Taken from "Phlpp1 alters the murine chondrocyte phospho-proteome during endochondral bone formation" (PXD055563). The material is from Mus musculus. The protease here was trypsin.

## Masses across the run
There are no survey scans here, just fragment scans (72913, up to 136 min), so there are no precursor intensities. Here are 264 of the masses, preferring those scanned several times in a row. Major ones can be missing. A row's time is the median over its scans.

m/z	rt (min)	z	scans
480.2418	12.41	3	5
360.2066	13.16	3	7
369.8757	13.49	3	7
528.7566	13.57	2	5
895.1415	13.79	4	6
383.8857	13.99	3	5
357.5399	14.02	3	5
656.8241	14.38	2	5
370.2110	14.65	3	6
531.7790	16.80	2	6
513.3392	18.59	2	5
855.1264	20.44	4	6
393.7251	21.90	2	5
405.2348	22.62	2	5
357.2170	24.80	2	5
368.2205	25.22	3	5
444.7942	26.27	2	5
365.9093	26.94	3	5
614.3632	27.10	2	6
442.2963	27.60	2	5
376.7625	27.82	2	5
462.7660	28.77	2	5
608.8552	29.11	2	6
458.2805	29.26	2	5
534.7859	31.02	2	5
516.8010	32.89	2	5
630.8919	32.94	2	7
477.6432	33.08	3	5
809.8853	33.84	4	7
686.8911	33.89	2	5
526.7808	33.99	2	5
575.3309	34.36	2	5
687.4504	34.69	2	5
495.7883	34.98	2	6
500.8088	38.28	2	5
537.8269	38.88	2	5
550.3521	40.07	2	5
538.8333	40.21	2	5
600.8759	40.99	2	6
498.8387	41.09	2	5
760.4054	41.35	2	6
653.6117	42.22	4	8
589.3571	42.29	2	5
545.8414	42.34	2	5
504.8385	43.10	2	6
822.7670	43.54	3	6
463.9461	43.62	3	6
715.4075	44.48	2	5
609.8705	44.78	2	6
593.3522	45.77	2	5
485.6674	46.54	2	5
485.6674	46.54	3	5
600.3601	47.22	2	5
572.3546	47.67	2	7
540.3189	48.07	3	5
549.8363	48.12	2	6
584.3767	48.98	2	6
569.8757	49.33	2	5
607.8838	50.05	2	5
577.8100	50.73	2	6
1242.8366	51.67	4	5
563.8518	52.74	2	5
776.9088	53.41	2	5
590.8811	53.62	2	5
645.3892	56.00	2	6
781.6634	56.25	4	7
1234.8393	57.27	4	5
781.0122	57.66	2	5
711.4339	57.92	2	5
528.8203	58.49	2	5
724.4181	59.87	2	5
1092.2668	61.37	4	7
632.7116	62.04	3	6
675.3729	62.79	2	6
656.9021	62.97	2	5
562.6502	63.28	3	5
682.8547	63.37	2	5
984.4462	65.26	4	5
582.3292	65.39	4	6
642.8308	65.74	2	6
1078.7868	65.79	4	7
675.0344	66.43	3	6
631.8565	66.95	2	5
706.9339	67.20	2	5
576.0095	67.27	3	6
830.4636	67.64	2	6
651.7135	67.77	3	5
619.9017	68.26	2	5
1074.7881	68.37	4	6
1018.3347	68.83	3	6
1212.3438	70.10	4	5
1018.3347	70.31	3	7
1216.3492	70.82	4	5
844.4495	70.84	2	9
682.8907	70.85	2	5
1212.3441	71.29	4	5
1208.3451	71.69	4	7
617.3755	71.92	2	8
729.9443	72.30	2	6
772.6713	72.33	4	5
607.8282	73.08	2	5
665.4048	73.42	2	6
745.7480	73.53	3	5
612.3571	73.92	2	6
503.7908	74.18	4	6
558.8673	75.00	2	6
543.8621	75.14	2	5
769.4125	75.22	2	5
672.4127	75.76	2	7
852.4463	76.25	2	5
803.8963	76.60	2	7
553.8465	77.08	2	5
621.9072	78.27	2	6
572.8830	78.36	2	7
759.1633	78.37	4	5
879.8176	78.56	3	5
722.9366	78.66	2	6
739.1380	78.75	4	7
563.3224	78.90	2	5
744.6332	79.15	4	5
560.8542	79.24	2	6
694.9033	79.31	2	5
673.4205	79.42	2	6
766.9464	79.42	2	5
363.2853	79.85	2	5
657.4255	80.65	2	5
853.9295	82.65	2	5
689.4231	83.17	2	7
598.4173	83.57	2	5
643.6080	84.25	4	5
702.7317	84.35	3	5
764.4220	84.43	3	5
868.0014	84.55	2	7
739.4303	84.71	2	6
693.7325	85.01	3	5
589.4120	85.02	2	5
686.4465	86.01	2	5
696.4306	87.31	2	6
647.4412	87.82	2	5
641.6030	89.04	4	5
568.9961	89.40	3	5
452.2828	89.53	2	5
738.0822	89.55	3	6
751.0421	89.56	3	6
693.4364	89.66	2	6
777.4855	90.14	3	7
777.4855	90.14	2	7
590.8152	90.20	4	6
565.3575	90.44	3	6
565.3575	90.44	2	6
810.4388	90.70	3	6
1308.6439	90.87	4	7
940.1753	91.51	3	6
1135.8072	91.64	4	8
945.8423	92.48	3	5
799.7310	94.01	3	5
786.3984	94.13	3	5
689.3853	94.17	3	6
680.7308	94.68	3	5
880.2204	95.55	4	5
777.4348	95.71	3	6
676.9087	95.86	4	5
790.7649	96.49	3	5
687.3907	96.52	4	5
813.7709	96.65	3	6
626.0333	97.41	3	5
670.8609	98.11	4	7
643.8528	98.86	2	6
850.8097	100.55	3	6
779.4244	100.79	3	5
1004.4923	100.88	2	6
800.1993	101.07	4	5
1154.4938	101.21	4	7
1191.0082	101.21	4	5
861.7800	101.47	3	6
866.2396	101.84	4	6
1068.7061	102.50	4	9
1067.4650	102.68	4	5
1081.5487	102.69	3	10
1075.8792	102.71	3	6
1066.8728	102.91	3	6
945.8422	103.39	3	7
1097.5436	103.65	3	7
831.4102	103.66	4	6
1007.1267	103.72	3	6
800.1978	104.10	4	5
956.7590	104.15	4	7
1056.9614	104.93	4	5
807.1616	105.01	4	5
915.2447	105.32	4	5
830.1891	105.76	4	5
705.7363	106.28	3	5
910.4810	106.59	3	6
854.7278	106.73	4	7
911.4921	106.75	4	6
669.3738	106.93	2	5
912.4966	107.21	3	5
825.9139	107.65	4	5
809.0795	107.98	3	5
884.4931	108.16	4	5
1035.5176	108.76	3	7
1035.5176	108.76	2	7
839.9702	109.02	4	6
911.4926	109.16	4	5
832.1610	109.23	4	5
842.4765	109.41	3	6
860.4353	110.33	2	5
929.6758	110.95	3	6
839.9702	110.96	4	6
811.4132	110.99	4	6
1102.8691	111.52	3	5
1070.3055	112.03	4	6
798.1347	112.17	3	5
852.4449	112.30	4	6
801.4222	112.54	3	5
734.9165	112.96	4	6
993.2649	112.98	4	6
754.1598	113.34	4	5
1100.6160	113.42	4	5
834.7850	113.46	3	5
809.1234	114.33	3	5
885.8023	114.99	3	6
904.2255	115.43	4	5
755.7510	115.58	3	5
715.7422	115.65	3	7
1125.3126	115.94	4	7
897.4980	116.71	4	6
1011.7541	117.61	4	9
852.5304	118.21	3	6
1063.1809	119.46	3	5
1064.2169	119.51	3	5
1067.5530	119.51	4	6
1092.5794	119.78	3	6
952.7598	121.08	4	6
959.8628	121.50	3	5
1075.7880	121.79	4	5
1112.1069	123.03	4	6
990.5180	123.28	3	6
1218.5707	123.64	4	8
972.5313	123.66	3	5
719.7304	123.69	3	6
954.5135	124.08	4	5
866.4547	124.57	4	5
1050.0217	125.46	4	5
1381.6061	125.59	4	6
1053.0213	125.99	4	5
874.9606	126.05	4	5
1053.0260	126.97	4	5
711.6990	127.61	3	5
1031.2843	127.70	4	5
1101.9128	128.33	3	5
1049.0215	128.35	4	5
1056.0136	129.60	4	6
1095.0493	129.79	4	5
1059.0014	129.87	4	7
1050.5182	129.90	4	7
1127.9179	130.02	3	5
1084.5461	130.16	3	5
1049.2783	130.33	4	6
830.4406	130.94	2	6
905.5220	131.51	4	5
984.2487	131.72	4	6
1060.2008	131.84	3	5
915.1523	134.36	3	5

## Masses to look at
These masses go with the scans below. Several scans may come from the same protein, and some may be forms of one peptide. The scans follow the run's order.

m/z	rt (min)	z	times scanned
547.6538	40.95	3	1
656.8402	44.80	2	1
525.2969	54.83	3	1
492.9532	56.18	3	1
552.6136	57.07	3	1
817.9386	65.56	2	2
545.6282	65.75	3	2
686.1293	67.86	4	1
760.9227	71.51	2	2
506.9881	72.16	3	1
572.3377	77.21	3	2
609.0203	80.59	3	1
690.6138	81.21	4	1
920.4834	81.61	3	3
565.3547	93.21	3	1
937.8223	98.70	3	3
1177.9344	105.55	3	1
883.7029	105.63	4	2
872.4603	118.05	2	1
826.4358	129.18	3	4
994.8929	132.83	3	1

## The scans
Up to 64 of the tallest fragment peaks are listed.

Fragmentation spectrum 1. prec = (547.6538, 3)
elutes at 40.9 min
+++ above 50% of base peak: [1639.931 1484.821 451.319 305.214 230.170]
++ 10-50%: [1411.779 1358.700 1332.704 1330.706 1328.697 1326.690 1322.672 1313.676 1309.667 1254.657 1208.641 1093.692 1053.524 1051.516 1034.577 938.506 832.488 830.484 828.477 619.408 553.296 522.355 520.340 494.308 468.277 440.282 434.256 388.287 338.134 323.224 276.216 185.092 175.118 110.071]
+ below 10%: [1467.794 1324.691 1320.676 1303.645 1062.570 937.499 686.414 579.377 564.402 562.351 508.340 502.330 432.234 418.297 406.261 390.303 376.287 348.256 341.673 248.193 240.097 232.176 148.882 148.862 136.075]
Shortlist: {"(tmtpro)-LREETEQK(tmtpro)": "strong"}
From: Kinesin-like protein KIF7 (Kif7, B7ZNG0)
Assigned peaks: intact tag (305.21) | a1 (390.30) | b1 (418.30) | y1 (451.32) | y2-NH3 (562.35) | y2 (579.38) | b3-NH3 (686.41) | b4 (832.49) | y5 (938.51) | a6 (1034.58) | b6 (1062.57)

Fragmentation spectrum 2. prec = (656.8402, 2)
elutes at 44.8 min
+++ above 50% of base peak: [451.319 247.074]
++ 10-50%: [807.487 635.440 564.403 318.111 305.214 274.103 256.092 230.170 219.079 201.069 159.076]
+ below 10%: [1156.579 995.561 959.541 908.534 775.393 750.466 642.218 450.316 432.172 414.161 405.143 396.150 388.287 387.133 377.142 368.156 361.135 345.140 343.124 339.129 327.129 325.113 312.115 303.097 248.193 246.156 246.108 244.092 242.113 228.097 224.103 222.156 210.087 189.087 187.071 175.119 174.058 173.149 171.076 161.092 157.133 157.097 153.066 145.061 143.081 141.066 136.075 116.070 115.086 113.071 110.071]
Shortlist: {"MDASTGDAIK(tmtpro)": "very strong"}
From: Fermitin family homolog 2 (Fermt2, Q8CIB5)
Assigned peaks: internal AS-H2O (141.07) | internal AS (159.08) | internal ST-CO (161.09) | internal ST-H2O (171.08) | internal DA (187.07) | internal ST (189.09) | a2 (219.08) | internal STG-H2O (228.10) | internal GDA (244.09) | internal STG (246.11) | b2 (247.07) | internal DAS-H2O (256.09) | internal DAS (274.10) | intact tag (305.21) | b3 (318.11) | internal TGDA (345.14) | internal STGD (361.14) | b4-H2O (387.13) | b4 (405.14) | y1 (451.32) | y2 (564.40) | y3 (635.44) | y4 (750.47) | y5 (807.49) | y6 (908.53) | y7 (995.56)

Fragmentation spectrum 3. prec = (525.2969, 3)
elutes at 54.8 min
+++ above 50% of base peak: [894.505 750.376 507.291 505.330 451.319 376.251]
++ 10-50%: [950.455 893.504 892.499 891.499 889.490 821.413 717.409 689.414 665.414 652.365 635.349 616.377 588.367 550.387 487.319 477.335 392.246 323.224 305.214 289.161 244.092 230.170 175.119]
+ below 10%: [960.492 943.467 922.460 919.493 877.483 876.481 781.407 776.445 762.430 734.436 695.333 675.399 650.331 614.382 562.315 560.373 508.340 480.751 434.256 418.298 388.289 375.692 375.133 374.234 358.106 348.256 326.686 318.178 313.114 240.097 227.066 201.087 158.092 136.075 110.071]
Shortlist: {"(tmtpro)-SLM(ox)EQDVK(tmtpro)": "very strong"}
From: Fermitin family homolog 2 (Fermt2, Q8CIB5)
Assigned peaks: intact tag (305.21) | b1 (392.25) | y1 (451.32) | a2 (477.34) | b2-H2O (487.32) | b2 (505.33) | y2 (550.39) | b3-CH4SO (588.37) | b3 (652.37) | y3 (665.41) | b4-CH4SO (717.41) | y4-NH3 (776.45) | b4 (781.41) | b6-CH4SO (960.49)

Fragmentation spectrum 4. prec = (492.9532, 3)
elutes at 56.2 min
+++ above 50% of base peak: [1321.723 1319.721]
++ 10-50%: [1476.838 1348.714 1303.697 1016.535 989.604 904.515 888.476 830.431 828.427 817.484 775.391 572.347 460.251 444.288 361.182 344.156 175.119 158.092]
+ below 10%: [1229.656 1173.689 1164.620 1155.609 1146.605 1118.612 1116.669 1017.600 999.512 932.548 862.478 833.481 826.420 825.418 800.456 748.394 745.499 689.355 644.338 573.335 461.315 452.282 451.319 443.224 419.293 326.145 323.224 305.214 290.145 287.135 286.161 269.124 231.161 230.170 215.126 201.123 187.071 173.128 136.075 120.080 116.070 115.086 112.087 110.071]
Shortlist: {"(tmtpro)-RQLDSIVGER": "very strong"}
From: Keratin, type II cytoskeletal 6A (KRT6A, P02538, Homo sapiens) (or a close relative), a common contaminant
Assigned peaks: imm(R-NH3) (112.09) | y1-NH3 (158.09) | y1 (175.12) | b1^2 (231.16) | y2-NH3 (287.14) | intact tag (305.21) | y3-NH3 (344.16) | y3 (361.18) | y4-NH3 (443.22) | y4 (460.25) | b1 (461.32) | b2-NH3 (572.35) | y5 (573.34) | y7 (775.39) | b4-NH3 (800.46) | b4 (817.48) | y8 (888.48) | b5 (904.52) | a6 (989.60) | y9-NH3 (999.51) | y9 (1016.54) | b6 (1017.60) | b7 (1116.67) | b8 (1173.69) | parent (1476.84)

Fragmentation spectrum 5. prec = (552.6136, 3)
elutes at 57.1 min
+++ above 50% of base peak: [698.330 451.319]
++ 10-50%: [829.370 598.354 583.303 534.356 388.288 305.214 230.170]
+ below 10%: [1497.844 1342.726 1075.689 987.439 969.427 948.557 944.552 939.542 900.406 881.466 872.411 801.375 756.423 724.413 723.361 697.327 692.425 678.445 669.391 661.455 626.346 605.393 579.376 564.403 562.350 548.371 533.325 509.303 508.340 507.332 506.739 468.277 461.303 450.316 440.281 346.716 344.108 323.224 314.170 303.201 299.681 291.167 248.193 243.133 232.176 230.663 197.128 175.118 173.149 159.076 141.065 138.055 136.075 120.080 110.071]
Shortlist: {"(tmtpro)-YDDMASAM(ox)K(tmtpro)": "very strong"}
From: 14-3-3 protein eta (Ywhah, P68510)
Assigned peaks: imm(Y) (136.08) | internal AS-H2O (141.07) | internal AS (159.08) | y2-NH3^2 (291.17) | y2^2 (299.68) | intact tag (305.21) | a1 (440.28) | y1 (451.32) | b1 (468.28) | y2-CH4SO (534.36) | b2 (583.30) | y2 (598.35) | y3-CH4SO (605.39) | y3 (669.39) | y4-CH4SO (692.43) | b3 (698.33) | y4 (756.42) | a4 (801.38) | b4 (829.37) | a5 (872.41) | b5 (900.41) | b6-H2O (969.43) | b6 (987.44)

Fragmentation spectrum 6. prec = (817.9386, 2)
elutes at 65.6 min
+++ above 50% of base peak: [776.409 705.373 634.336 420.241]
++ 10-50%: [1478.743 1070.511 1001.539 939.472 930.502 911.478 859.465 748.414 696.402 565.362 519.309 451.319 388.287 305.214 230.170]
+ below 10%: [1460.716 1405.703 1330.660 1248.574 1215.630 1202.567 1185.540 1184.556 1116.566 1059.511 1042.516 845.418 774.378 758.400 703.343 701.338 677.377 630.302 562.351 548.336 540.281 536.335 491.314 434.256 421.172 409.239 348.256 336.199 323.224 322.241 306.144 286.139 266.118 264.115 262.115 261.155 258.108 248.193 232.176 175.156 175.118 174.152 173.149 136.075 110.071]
Shortlist: {"(tmtpro)-DVDAAYMNK(tmtpro)": "very strong"}
From: Keratin, type II cytoskeletal 6A (KRT6A, P02538, Homo sapiens) (or a close relative), a common contaminant
Assigned peaks: imm(Y) (136.08) | internal DAA (258.11) | internal VDA (286.14) | intact tag (305.21) | internal AAY (306.14) | b1 (420.24) | internal DAAY (421.17) | y1 (451.32) | a2 (491.31) | b2 (519.31) | y2-NH3 (548.34) | y2 (565.36) | b3 (634.34) | a4 (677.38) | y3 (696.40) | b4 (705.37) | a5 (748.41) | b5-H2O (758.40) | b5 (776.41) | y4 (859.47) | a6 (911.48) | y5 (930.50) | b6 (939.47) | y6 (1001.54) | a7 (1042.52) | b7 (1070.51) | y7 (1116.57) | b8 (1184.56) | y8 (1215.63)

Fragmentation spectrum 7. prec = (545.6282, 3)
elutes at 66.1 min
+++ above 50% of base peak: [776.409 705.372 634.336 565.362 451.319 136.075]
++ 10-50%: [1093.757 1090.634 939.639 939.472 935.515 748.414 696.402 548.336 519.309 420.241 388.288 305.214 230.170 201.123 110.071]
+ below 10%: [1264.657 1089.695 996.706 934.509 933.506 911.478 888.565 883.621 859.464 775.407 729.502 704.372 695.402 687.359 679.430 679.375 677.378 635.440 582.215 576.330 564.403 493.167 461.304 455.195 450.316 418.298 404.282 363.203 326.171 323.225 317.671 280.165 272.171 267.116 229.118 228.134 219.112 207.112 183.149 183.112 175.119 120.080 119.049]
The same neutral mass as scan 6, in a different charge state. Recurring here: scan 6's b3, b4, b5, b6, y1, y2, y3 and y4.
Shortlist: {"(tmtpro)-DVDAAYMNK(tmtpro)": "very strong"}
From: Keratin, type II cytoskeletal 6A (KRT6A, P02538, Homo sapiens) (or a close relative), a common contaminant
Assigned peaks: imm(Y) (136.08) | intact tag (305.21) | b1 (420.24) | y1 (451.32) | b2 (519.31) | y2-NH3 (548.34) | y2 (565.36) | b3 (634.34) | a4 (677.38) | y3-NH3 (679.38) | b4-H2O (687.36) | y3 (696.40) | b4 (705.37) | a5 (748.41) | b5 (776.41) | y4 (859.46) | a6 (911.48) | b6 (939.47)

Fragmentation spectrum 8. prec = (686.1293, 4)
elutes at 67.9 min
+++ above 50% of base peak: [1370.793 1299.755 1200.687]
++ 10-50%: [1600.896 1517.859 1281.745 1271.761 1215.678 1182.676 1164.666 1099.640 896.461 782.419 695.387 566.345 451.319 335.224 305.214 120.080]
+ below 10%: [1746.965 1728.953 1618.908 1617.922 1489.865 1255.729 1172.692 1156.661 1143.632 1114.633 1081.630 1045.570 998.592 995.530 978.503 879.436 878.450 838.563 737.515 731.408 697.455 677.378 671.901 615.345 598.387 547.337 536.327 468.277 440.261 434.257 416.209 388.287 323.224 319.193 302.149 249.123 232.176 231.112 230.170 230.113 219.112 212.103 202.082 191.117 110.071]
Shortlist: {"(tmtpro)-K(tmtpro)TC(cam)TTVAFTQVNSEDK(tmtpro)": "very strong"}
From: Large ribosomal subunit protein eL8 (Rpl7a, P12970)
Assigned peaks: imm(F) (120.08) | internal AF-CO (191.12) | internal NS (202.08) | internal TQ-H2O (212.10) | internal AF (219.11) | internal TQ (230.11) | internal FT-H2O (231.11) | internal FT (249.12) | intact tag (305.21) | y1 (451.32) | y2 (566.35) | y3-H2O (677.38) | y3 (695.39) | b1 (737.52) | y4 (782.42) | b2 (838.56) | y5-H2O (878.45) | y5-NH3 (879.44) | y5 (896.46) | y6-NH3 (978.50) | y6 (995.53) | b3 (998.59) | b4-H2O (1081.63) | b4 (1099.64) | a5 (1172.69) | b5-H2O (1182.68) | b5 (1200.69) | a6 (1271.76) | b6-H2O (1281.75) | b6 (1299.76) | b7 (1370.79) | a8 (1489.87) | b8 (1517.86) | b9-H2O (1600.90) | b9 (1618.91) | b10-H2O (1728.95) | b10 (1746.97)

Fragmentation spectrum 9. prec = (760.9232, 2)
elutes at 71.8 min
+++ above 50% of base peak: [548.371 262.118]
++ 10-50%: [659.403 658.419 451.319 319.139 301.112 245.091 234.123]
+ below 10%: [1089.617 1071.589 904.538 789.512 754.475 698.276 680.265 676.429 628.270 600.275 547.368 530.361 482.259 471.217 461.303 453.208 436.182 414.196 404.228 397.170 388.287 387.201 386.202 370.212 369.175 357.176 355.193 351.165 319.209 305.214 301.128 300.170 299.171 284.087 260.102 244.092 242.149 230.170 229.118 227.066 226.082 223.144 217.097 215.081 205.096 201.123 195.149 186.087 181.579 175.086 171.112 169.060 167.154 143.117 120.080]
Shortlist: {"NFGIGQDIQPK(tmtpro)": "very strong"}
From: Large ribosomal subunit protein eL8 (Rpl7a, P12970)
Assigned peaks: imm(F) (120.08) | internal GI-CO (143.12) | internal GI (171.11) | internal GQ (186.09) | internal DI-CO (201.12) | internal FG (205.10) | internal DI (229.12) | a2 (234.12) | internal IQ (242.15) | internal QD (244.09) | b2-NH3 (245.09) | b2 (262.12) | internal IGQ (299.17) | internal GQD (301.11) | b3-H2O (301.13) | intact tag (305.21) | b3 (319.14) | internal QDI (357.18) | internal IGQD (414.20) | y1 (451.32) | y2-H2O (530.36) | y2 (548.37) | b6-NH3 (600.28) | y3-H2O (658.42) | y3-NH3 (659.40) | y3 (676.43) | y4 (789.51) | y5 (904.54) | y7 (1089.62)

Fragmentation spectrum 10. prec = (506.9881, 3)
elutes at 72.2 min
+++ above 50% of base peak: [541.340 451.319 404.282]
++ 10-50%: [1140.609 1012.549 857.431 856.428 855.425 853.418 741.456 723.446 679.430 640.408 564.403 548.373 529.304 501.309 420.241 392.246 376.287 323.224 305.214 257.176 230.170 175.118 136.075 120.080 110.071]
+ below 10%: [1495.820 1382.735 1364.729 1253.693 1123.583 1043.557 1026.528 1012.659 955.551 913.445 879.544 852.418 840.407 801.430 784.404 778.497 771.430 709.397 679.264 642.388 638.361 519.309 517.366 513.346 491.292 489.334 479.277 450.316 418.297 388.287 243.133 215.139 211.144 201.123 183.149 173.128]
Shortlist: {"(tmtpro)-VHVTVDLK(tmtpro)": "very strong"}
From: GDP-mannose 4,6 dehydratase (Gmds, Q8K0C9)
Assigned peaks: imm(H) (110.07) | internal VT-CO (173.13) | internal VT (201.12) | intact tag (305.21) | a1 (376.29) | b1 (404.28) | y1 (451.32) | parent-NH3^3 (501.31) | a2 (513.35) | b2 (541.34) | y2 (564.40) | b3 (640.41) | y3 (679.43) | b4-H2O (723.45) | b4 (741.46) | y4 (778.50) | y5 (879.54) | b6 (955.55)

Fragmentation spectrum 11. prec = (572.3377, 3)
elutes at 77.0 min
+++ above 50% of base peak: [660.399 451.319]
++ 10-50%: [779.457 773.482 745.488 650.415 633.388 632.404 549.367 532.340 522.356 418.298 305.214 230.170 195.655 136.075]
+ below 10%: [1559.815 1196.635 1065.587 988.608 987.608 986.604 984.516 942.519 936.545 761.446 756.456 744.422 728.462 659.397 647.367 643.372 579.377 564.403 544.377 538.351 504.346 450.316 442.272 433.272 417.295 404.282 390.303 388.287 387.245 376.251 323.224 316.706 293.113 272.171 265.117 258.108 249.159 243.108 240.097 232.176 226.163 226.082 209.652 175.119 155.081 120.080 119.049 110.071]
Shortlist: {"(tmtpro)-INQLYEQAK(tmtpro)": "very strong"}
From: Fermitin family homolog 2 (Fermt2, Q8CIB5)
Assigned peaks: imm(Y) (136.08) | y1^2 (226.16) | internal EQ-H2O (240.10) | internal NQ (243.11) | internal EQ (258.11) | internal YE-CO (265.12) | internal YE (293.11) | intact tag (305.21) | a1 (390.30) | b1 (418.30) | y1 (451.32) | a2 (504.35) | y2 (522.36) | b2 (532.34) | a3 (632.40) | y3-NH3 (633.39) | b3-NH3 (643.37) | y3 (650.42) | b3 (660.40) | a4 (745.49) | b4-NH3 (756.46) | y4-H2O (761.45) | b4 (773.48) | y4 (779.46) | b5 (936.55) | y5 (942.52) | b6 (1065.59)

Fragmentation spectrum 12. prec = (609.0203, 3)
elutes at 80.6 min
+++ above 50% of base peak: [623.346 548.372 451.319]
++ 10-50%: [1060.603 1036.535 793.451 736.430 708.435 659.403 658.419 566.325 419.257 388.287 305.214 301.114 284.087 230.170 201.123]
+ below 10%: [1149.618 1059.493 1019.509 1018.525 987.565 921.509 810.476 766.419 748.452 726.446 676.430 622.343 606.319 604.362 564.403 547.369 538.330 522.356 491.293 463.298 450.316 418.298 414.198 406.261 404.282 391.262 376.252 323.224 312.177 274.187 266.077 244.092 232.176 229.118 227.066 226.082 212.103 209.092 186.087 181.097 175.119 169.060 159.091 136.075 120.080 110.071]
Compared with scan 9, the neutral mass is about 304.21 Da heavier. The peaks in common include that scan's y1, y2 and y3. Moved by the same mass: scan 9's b2 to 566.33, b3 to 623.35.
Shortlist: {"(tmtpro)-NFGIGQDIQPK(tmtpro)": "very strong"}
From: Large ribosomal subunit protein eL8 (Rpl7a, P12970)
Assigned peaks: imm(F) (120.08) | internal GQ (186.09) | internal DI-CO (201.12) | internal DI (229.12) | internal QD (244.09) | internal GQD (301.11) | intact tag (305.21) | a1 (391.26) | internal IGQD (414.20) | b1 (419.26) | y1 (451.32) | a2 (538.33) | y2 (548.37) | b2 (566.33) | b3-NH3 (606.32) | b3 (623.35) | y3-H2O (658.42) | y3-NH3 (659.40) | y3 (676.43) | a4 (708.44) | b4 (736.43) | b5 (793.45) | b6 (921.51) | b7-H2O (1018.53) | b7-NH3 (1019.51) | b7 (1036.54) | b8 (1149.62)

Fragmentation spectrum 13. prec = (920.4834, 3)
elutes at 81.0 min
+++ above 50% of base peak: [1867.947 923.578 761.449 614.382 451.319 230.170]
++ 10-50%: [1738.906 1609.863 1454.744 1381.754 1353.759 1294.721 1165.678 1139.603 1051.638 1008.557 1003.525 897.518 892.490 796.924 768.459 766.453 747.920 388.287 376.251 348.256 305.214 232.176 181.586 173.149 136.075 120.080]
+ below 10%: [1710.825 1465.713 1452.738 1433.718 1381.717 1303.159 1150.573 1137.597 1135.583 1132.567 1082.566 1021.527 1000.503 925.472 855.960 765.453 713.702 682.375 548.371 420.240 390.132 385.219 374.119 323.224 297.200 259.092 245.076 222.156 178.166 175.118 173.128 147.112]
Shortlist: {"(tmtpro)-AK(tmtpro)DQNESLDEEMFYK(tmtpro)": "very strong"}
From: Fermitin family homolog 2 (Fermt2, Q8CIB5)
Assigned peaks: imm(F) (120.08) | imm(Y) (136.08) | internal DE (245.08) | internal EE (259.09) | intact tag (305.21) | a1 (348.26) | internal DEE (374.12) | b1 (376.25) | internal EEM (390.13) | y1 (451.32) | y2 (614.38) | b7-H2O^2 (682.38) | b8^2 (747.92) | y3 (761.45) | b9-NH3^2 (796.92) | y4 (892.49) | b3 (923.58) | b11-H2O^2 (925.47) | y5-H2O (1003.53) | y5 (1021.53) | b4 (1051.64) | y6-H2O (1132.57) | y6 (1150.57) | b5 (1165.68) | b6 (1294.72) | a7 (1353.76) | b7 (1381.75) | y9 (1465.71) | b9 (1609.86) | b10 (1738.91) | b11 (1867.95)

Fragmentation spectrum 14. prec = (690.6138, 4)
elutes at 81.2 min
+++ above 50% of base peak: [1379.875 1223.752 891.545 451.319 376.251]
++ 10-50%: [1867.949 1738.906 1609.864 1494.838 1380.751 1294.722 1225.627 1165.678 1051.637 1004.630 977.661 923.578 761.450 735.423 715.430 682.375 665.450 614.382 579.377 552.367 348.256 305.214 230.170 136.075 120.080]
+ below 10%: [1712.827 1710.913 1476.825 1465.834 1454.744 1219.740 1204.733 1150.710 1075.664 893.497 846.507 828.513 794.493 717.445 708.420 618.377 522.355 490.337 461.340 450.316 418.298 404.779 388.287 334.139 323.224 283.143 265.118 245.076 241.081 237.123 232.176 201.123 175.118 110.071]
The same neutral mass as scan 13, in a different charge state and at about the same time. Recurring here: scan 13's b5, b6, b9, b10, b11, y1, y2 and y3.
Shortlist: {"(tmtpro)-AK(tmtpro)DQNESLDEEMFYK(tmtpro)": "very strong"}
From: Fermitin family homolog 2 (Fermt2, Q8CIB5)
Assigned peaks: imm(F) (120.08) | imm(Y) (136.08) | internal SL (201.12) | internal DE (245.08) | intact tag (305.21) | a1 (348.26) | b1 (376.25) | b2^2 (404.78) | y1 (451.32) | y2 (614.38) | b7-H2O^2 (682.38) | y3 (761.45) | b3 (923.58) | b4 (1051.64) | b5 (1165.68) | b6 (1294.72) | b8-H2O (1476.83) | b8 (1494.84) | b9 (1609.86) | a10 (1710.91) | b10 (1738.91) | b11 (1867.95)

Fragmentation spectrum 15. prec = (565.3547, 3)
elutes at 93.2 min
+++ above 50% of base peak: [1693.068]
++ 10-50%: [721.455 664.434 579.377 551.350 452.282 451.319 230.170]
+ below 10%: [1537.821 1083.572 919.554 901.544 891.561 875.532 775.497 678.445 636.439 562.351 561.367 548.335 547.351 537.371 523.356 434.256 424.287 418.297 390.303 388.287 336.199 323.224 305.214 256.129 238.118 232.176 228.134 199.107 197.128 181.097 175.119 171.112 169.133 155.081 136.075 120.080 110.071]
Shortlist: {"(tmtpro)-FVLGPTPVQK(tmtpro)": "very strong"}
From: Fibroblast growth factor receptor substrate 2 (Frs2, Q8C180)
Assigned peaks: imm(F) (120.08) | internal GP (155.08) | internal PV-CO (169.13) | internal LG (171.11) | internal PT-H2O (181.10) | internal PV (197.13) | internal PT (199.11) | internal VQ (228.13) | internal GPT-H2O (238.12) | internal GPT (256.13) | intact tag (305.21) | a1 (424.29) | y1 (451.32) | b1 (452.28) | a2 (523.36) | b2 (551.35) | y2-H2O (561.37) | y2-NH3 (562.35) | y2 (579.38) | a3 (636.44) | b3 (664.43) | y3 (678.45) | b4 (721.46) | y4 (775.50) | a6 (891.56) | b6-H2O (901.54) | b6 (919.55)

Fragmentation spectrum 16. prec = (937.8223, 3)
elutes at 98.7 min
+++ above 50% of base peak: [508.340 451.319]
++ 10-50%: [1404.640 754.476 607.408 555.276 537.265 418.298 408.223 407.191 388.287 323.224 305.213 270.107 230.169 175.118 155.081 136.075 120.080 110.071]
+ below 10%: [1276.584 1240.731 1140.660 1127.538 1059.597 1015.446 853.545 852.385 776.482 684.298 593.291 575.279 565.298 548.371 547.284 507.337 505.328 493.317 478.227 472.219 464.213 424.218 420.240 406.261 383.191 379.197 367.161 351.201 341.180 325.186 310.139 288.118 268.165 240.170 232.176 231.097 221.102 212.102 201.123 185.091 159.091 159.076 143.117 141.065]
Shortlist: {"YGGPPPDSVYSGVQPGIGTEVFVGK(tmtpro)": "strong"}
From: Heterogeneous nuclear ribonucleoprotein Q (Hnrnpr, Q8VHM5)
Assigned peaks: imm(F) (120.08) | imm(Y) (136.08) | internal GT-H2O (141.07) | internal GP (155.08) | internal GT (159.08) | internal GGP (212.10) | internal TE (231.10) | internal PGI (268.17) | internal GTE-H2O (270.11) | internal GTE (288.12) | intact tag (305.21) | internal PPD (310.14) | internal VQP (325.19) | internal PPPD (407.19) | y1 (451.32) | b5 (472.22) | y2 (508.34) | internal PGIGTE (555.28) | internal PPPDSV (593.29) | y3 (607.41) | b7 (684.30) | y4 (754.48) | b9-H2O (852.39) | y5 (853.55) | b10-H2O (1015.45) | y8 (1140.66) | b13 (1276.58) | b14 (1404.64)

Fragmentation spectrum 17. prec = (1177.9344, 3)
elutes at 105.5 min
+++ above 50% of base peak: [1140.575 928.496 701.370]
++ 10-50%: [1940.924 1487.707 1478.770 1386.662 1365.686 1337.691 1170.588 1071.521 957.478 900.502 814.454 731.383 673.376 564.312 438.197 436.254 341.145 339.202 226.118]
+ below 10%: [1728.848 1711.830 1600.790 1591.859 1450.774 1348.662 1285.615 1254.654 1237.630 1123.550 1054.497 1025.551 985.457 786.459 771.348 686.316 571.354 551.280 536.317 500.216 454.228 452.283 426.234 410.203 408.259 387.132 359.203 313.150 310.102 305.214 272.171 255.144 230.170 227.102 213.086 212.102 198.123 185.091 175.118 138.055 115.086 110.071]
Shortlist: {"(tmtpro)-MQHLNPDPQLIPDQITTDVNPEC(cam)LVSPR": "very strong"}
From: Fermitin family homolog 2 (Fermt2, Q8CIB5)
Assigned peaks: imm(H) (110.07) | y1 (175.12) | internal SP (185.09) | internal PQ-CO (198.12) | internal NP (212.10) | internal PD (213.09) | internal PQ (226.12) | internal PE (227.10) | y2-NH3 (255.14) | y2 (272.17) | intact tag (305.21) | internal PQL (339.20) | internal DPQ (341.15) | y3 (359.20) | internal PEC(cam) (387.13) | a1 (408.26) | b1 (436.25) | internal PDPQ (438.20) | internal PQLI (452.28) | internal DPQL (454.23) | internal PEC(cam)L (500.22) | a2 (536.32) | internal PDPQL (551.28) | b2 (564.31) | y5 (571.35) | a3 (673.38) | internal PEC(cam)LVS (686.32) | b3 (701.37) | y6 (731.38) | a4 (786.46) | b4 (814.45) | a5 (900.50) | b5 (928.50) | y8 (957.48) | b6 (1025.55) | y9-NH3 (1054.50) | y9 (1071.52) | b7-NH3 (1123.55) | b7 (1140.58) | y10 (1170.59) | b8 (1237.63) | y11 (1285.62) | a9 (1337.69) | b9-NH3 (1348.66) | b9 (1365.69) | y12 (1386.66) | a10 (1450.77) | b10 (1478.77) | y13 (1487.71) | b11 (1591.86) | y14 (1600.79) | y15-NH3 (1711.83) | y15 (1728.85) | y17 (1940.92)

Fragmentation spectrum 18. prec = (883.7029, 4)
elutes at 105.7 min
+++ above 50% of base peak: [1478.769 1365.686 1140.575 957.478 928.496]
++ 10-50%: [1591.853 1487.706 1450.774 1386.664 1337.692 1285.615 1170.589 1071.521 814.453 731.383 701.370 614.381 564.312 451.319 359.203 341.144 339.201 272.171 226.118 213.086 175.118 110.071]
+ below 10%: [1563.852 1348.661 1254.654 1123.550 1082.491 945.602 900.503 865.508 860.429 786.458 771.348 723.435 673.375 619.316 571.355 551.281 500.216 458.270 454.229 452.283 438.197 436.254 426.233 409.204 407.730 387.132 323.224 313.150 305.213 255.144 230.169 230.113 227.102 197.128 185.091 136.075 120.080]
Same neutral mass as scan 17, at another charge and at about the same time. The peaks in common include that scan's y5, y6, y8, y9, y10, y11, y12 and y13.
Shortlist: {"(tmtpro)-MQHLNPDPQLIPDQITTDVNPEC(cam)LVSPR": "very strong"}
From: Fermitin family homolog 2 (Fermt2, Q8CIB5)
Assigned peaks: imm(H) (110.07) | y1 (175.12) | internal SP (185.09) | internal PD (213.09) | internal PQ (226.12) | internal PE (227.10) | y2-NH3 (255.14) | y2 (272.17) | intact tag (305.21) | internal PQL (339.20) | internal DPQ (341.14) | y3 (359.20) | internal PEC(cam) (387.13) | b4^2 (407.73) | b1 (436.25) | internal PDPQ (438.20) | internal PQLI (452.28) | internal DPQL (454.23) | y4 (458.27) | internal PEC(cam)L (500.22) | internal PDPQL (551.28) | b2 (564.31) | y5 (571.36) | b8^2 (619.32) | a3 (673.38) | b3 (701.37) | y6 (731.38) | a4 (786.46) | b4 (814.45) | y7 (860.43) | a5 (900.50) | b5 (928.50) | y8 (957.48) | y9 (1071.52) | b7-NH3 (1123.55) | b7 (1140.58) | y10 (1170.59) | y11 (1285.62) | a9 (1337.69) | b9-NH3 (1348.66) | b9 (1365.69) | y12 (1386.66) | a10 (1450.77) | b10 (1478.77) | y13 (1487.71) | a11 (1563.85) | b11 (1591.85)

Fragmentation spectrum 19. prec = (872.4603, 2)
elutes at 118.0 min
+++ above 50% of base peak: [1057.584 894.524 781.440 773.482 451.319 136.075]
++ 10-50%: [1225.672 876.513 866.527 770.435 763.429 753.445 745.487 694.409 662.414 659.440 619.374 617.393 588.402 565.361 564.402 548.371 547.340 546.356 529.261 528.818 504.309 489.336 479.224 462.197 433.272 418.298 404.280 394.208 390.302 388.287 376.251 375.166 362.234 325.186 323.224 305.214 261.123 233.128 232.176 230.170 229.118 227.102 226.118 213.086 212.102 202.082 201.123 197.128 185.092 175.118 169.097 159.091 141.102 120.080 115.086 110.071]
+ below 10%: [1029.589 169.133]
Shortlist: unknown

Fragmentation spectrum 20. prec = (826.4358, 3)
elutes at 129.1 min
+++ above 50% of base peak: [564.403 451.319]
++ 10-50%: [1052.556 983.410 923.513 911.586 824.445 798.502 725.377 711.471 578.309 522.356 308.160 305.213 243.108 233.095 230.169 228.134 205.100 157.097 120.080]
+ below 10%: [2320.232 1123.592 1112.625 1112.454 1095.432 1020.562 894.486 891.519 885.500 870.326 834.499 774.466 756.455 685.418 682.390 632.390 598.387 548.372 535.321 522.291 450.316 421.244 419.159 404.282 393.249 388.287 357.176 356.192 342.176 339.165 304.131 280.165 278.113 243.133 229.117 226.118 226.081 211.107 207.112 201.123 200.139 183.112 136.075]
Shortlist: {"TMADSSYNLEVQNILSFLK(tmtpro)": "very strong"}
From: Fermitin family homolog 2 (Fermt2, Q8CIB5)
Assigned peaks: imm(F) (120.08) | imm(Y) (136.08) | internal LS-H2O (183.11) | internal NL-CO (200.14) | internal LS (201.12) | a2 (205.10) | internal EV-H2O (211.11) | internal NL (228.13) | internal EV (229.12) | b2 (233.10) | internal QN (243.11) | internal LE (243.13) | internal YN (278.11) | b3 (304.13) | intact tag (305.21) | internal NLE-H2O (339.17) | internal VQN (342.18) | internal QNI (356.19) | internal NLE (357.18) | b4 (419.16) | y1 (451.32) | y2 (564.40) | y3 (711.47) | y4 (798.50) | b8 (870.33) | y5 (911.59) | b9 (983.41) | b10-NH3 (1095.43) | b10 (1112.45)

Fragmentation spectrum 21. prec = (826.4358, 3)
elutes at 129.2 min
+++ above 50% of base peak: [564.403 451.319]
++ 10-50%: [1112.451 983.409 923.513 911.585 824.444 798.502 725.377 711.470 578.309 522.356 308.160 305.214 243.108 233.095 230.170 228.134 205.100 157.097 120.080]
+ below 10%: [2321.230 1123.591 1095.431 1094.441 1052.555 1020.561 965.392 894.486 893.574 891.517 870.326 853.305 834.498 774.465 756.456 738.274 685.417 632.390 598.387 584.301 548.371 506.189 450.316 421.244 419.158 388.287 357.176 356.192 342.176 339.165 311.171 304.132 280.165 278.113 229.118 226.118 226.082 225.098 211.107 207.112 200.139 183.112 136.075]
Same precursor as scan 20 and at about the same time. Shared peaks include scan 20's b8, b9, b10, y1, y2, y3, y4 and y5.
Shortlist: {"TMADSSYNLEVQNILSFLK(tmtpro)": "very strong"}
From: Fermitin family homolog 2 (Fermt2, Q8CIB5)
Assigned peaks: imm(F) (120.08) | imm(Y) (136.08) | internal NL-CO (200.14) | a2 (205.10) | internal EV-H2O (211.11) | internal NL (228.13) | internal EV (229.12) | b2 (233.10) | internal QN (243.11) | internal YN (278.11) | b3 (304.13) | intact tag (305.21) | internal NLE-H2O (339.17) | internal VQN (342.18) | internal QNI (356.19) | internal NLE (357.18) | b4 (419.16) | y1 (451.32) | b5 (506.19) | y2 (564.40) | y3 (711.47) | b7-H2O (738.27) | y4 (798.50) | b8-NH3 (853.31) | b8 (870.33) | y5-H2O (893.57) | y5 (911.59) | b9-H2O (965.39) | b9 (983.41) | b10-H2O (1094.44) | b10-NH3 (1095.43) | b10 (1112.45)

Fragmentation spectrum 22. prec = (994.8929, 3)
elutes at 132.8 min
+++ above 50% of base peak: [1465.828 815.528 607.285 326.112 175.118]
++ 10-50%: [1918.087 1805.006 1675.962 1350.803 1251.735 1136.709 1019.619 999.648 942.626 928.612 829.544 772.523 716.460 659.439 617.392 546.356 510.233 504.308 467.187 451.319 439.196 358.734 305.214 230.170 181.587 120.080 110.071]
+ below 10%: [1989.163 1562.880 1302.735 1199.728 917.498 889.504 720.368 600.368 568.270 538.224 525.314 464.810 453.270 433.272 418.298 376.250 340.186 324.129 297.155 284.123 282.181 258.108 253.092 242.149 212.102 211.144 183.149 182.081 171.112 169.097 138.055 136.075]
Shortlist: {"(tmtpro)-AQLVVIAHDVDPIELVVFLPALC(triox)R": "strong"}
From: Large ribosomal subunit protein eL8 (Rpl7a, P12970)
Assigned peaks: imm(H) (110.07) | imm(F) (120.08) | internal PA (169.10) | y1 (175.12) | internal PI-CO (183.15) | internal PI (211.14) | internal QL (242.15) | internal HD (253.09) | internal LPA (282.18) | intact tag (305.21) | internal AHD (324.13) | y2 (326.11) | internal PIE (340.19) | b1 (376.25) | y3 (439.20) | internal PIEL (453.27) | internal HDVD (467.19) | b2 (504.31) | y4 (510.23) | b3-NH3 (600.37) | y5 (607.29) | b3 (617.39) | b4 (716.46) | y6 (720.37) | b5 (815.53) | b6 (928.61) | b7 (999.65) | b8 (1136.71) | b9 (1251.74) | b10 (1350.80) | b11 (1465.83) | b12 (1562.88) | b13 (1675.96) | b14 (1805.01) | b15 (1918.09)

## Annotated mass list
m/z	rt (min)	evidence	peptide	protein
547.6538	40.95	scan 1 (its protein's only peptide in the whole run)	(tmtpro)-LREETEQK(tmtpro)	Kif7 (rests on one peptide)
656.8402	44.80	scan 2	MDASTGDAIK(tmtpro)	Fermt2
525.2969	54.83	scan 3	(tmtpro)-SLM(ox)EQDVK(tmtpro)	Fermt2
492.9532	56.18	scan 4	(tmtpro)-RQLDSIVGER	KRT6A of Homo sapiens (or a close relative), a contaminant
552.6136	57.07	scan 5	(tmtpro)-YDDMASAM(ox)K(tmtpro)	Ywhah
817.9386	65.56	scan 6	(tmtpro)-DVDAAYMNK(tmtpro)	KRT6A of Homo sapiens (or a close relative), a contaminant
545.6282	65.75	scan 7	(tmtpro)-DVDAAYMNK(tmtpro)	KRT6A of Homo sapiens (or a close relative), a contaminant
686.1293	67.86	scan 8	(tmtpro)-K(tmtpro)TC(cam)TTVAFTQVNSEDK(tmtpro)	Rpl7a
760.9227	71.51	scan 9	NFGIGQDIQPK(tmtpro)	Rpl7a
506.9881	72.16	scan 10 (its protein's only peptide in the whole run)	(tmtpro)-VHVTVDLK(tmtpro)	Gmds (rests on one peptide)
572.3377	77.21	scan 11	(tmtpro)-INQLYEQAK(tmtpro)	Fermt2
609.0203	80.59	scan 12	(tmtpro)-NFGIGQDIQPK(tmtpro)	Rpl7a
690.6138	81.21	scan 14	(tmtpro)-AK(tmtpro)DQNESLDEEMFYK(tmtpro)	Fermt2
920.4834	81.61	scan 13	(tmtpro)-AK(tmtpro)DQNESLDEEMFYK(tmtpro)	Fermt2
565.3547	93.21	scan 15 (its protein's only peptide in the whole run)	(tmtpro)-FVLGPTPVQK(tmtpro)	Frs2 (rests on one peptide)
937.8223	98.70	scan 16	YGGPPPDSVYSGVQPGIGTEVFVGK(tmtpro)	Hnrnpr
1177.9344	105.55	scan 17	(tmtpro)-MQHLNPDPQLIPDQITTDVNPEC(cam)LVSPR	Fermt2
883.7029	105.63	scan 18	(tmtpro)-MQHLNPDPQLIPDQITTDVNPEC(cam)LVSPR	Fermt2
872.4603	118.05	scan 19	unknown	-
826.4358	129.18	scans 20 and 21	TMADSSYNLEVQNILSFLK(tmtpro)	Fermt2
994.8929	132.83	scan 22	(tmtpro)-AQLVVIAHDVDPIELVVFLPALC(triox)R	Rpl7a

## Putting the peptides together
- Scans 2, 3, 11, 13, 14, 17, 18, 20 and 21: 6 peptides of Fermitin family homolog 2 (Fermt2, Q8CIB5). These scans cover residues 258-265, 291-299, 479-525, 596-605 and 660-674 of its 680 residues.
- Scans 4, 6 and 7: 2 peptides of Keratin, type II cytoskeletal 6A (KRT6A, P02538, Homo sapiens), a common contaminant. These scans cover residues 223-232 and 273-281 of its 564 residues. 1 of the peptides could also come from a close relative.
- Scans 8, 9, 12 and 22: 3 peptides of Large ribosomal subunit protein eL8 (Rpl7a, P12970). These scans cover residues 38-48, 152-175 and 197-212 of its 266 residues.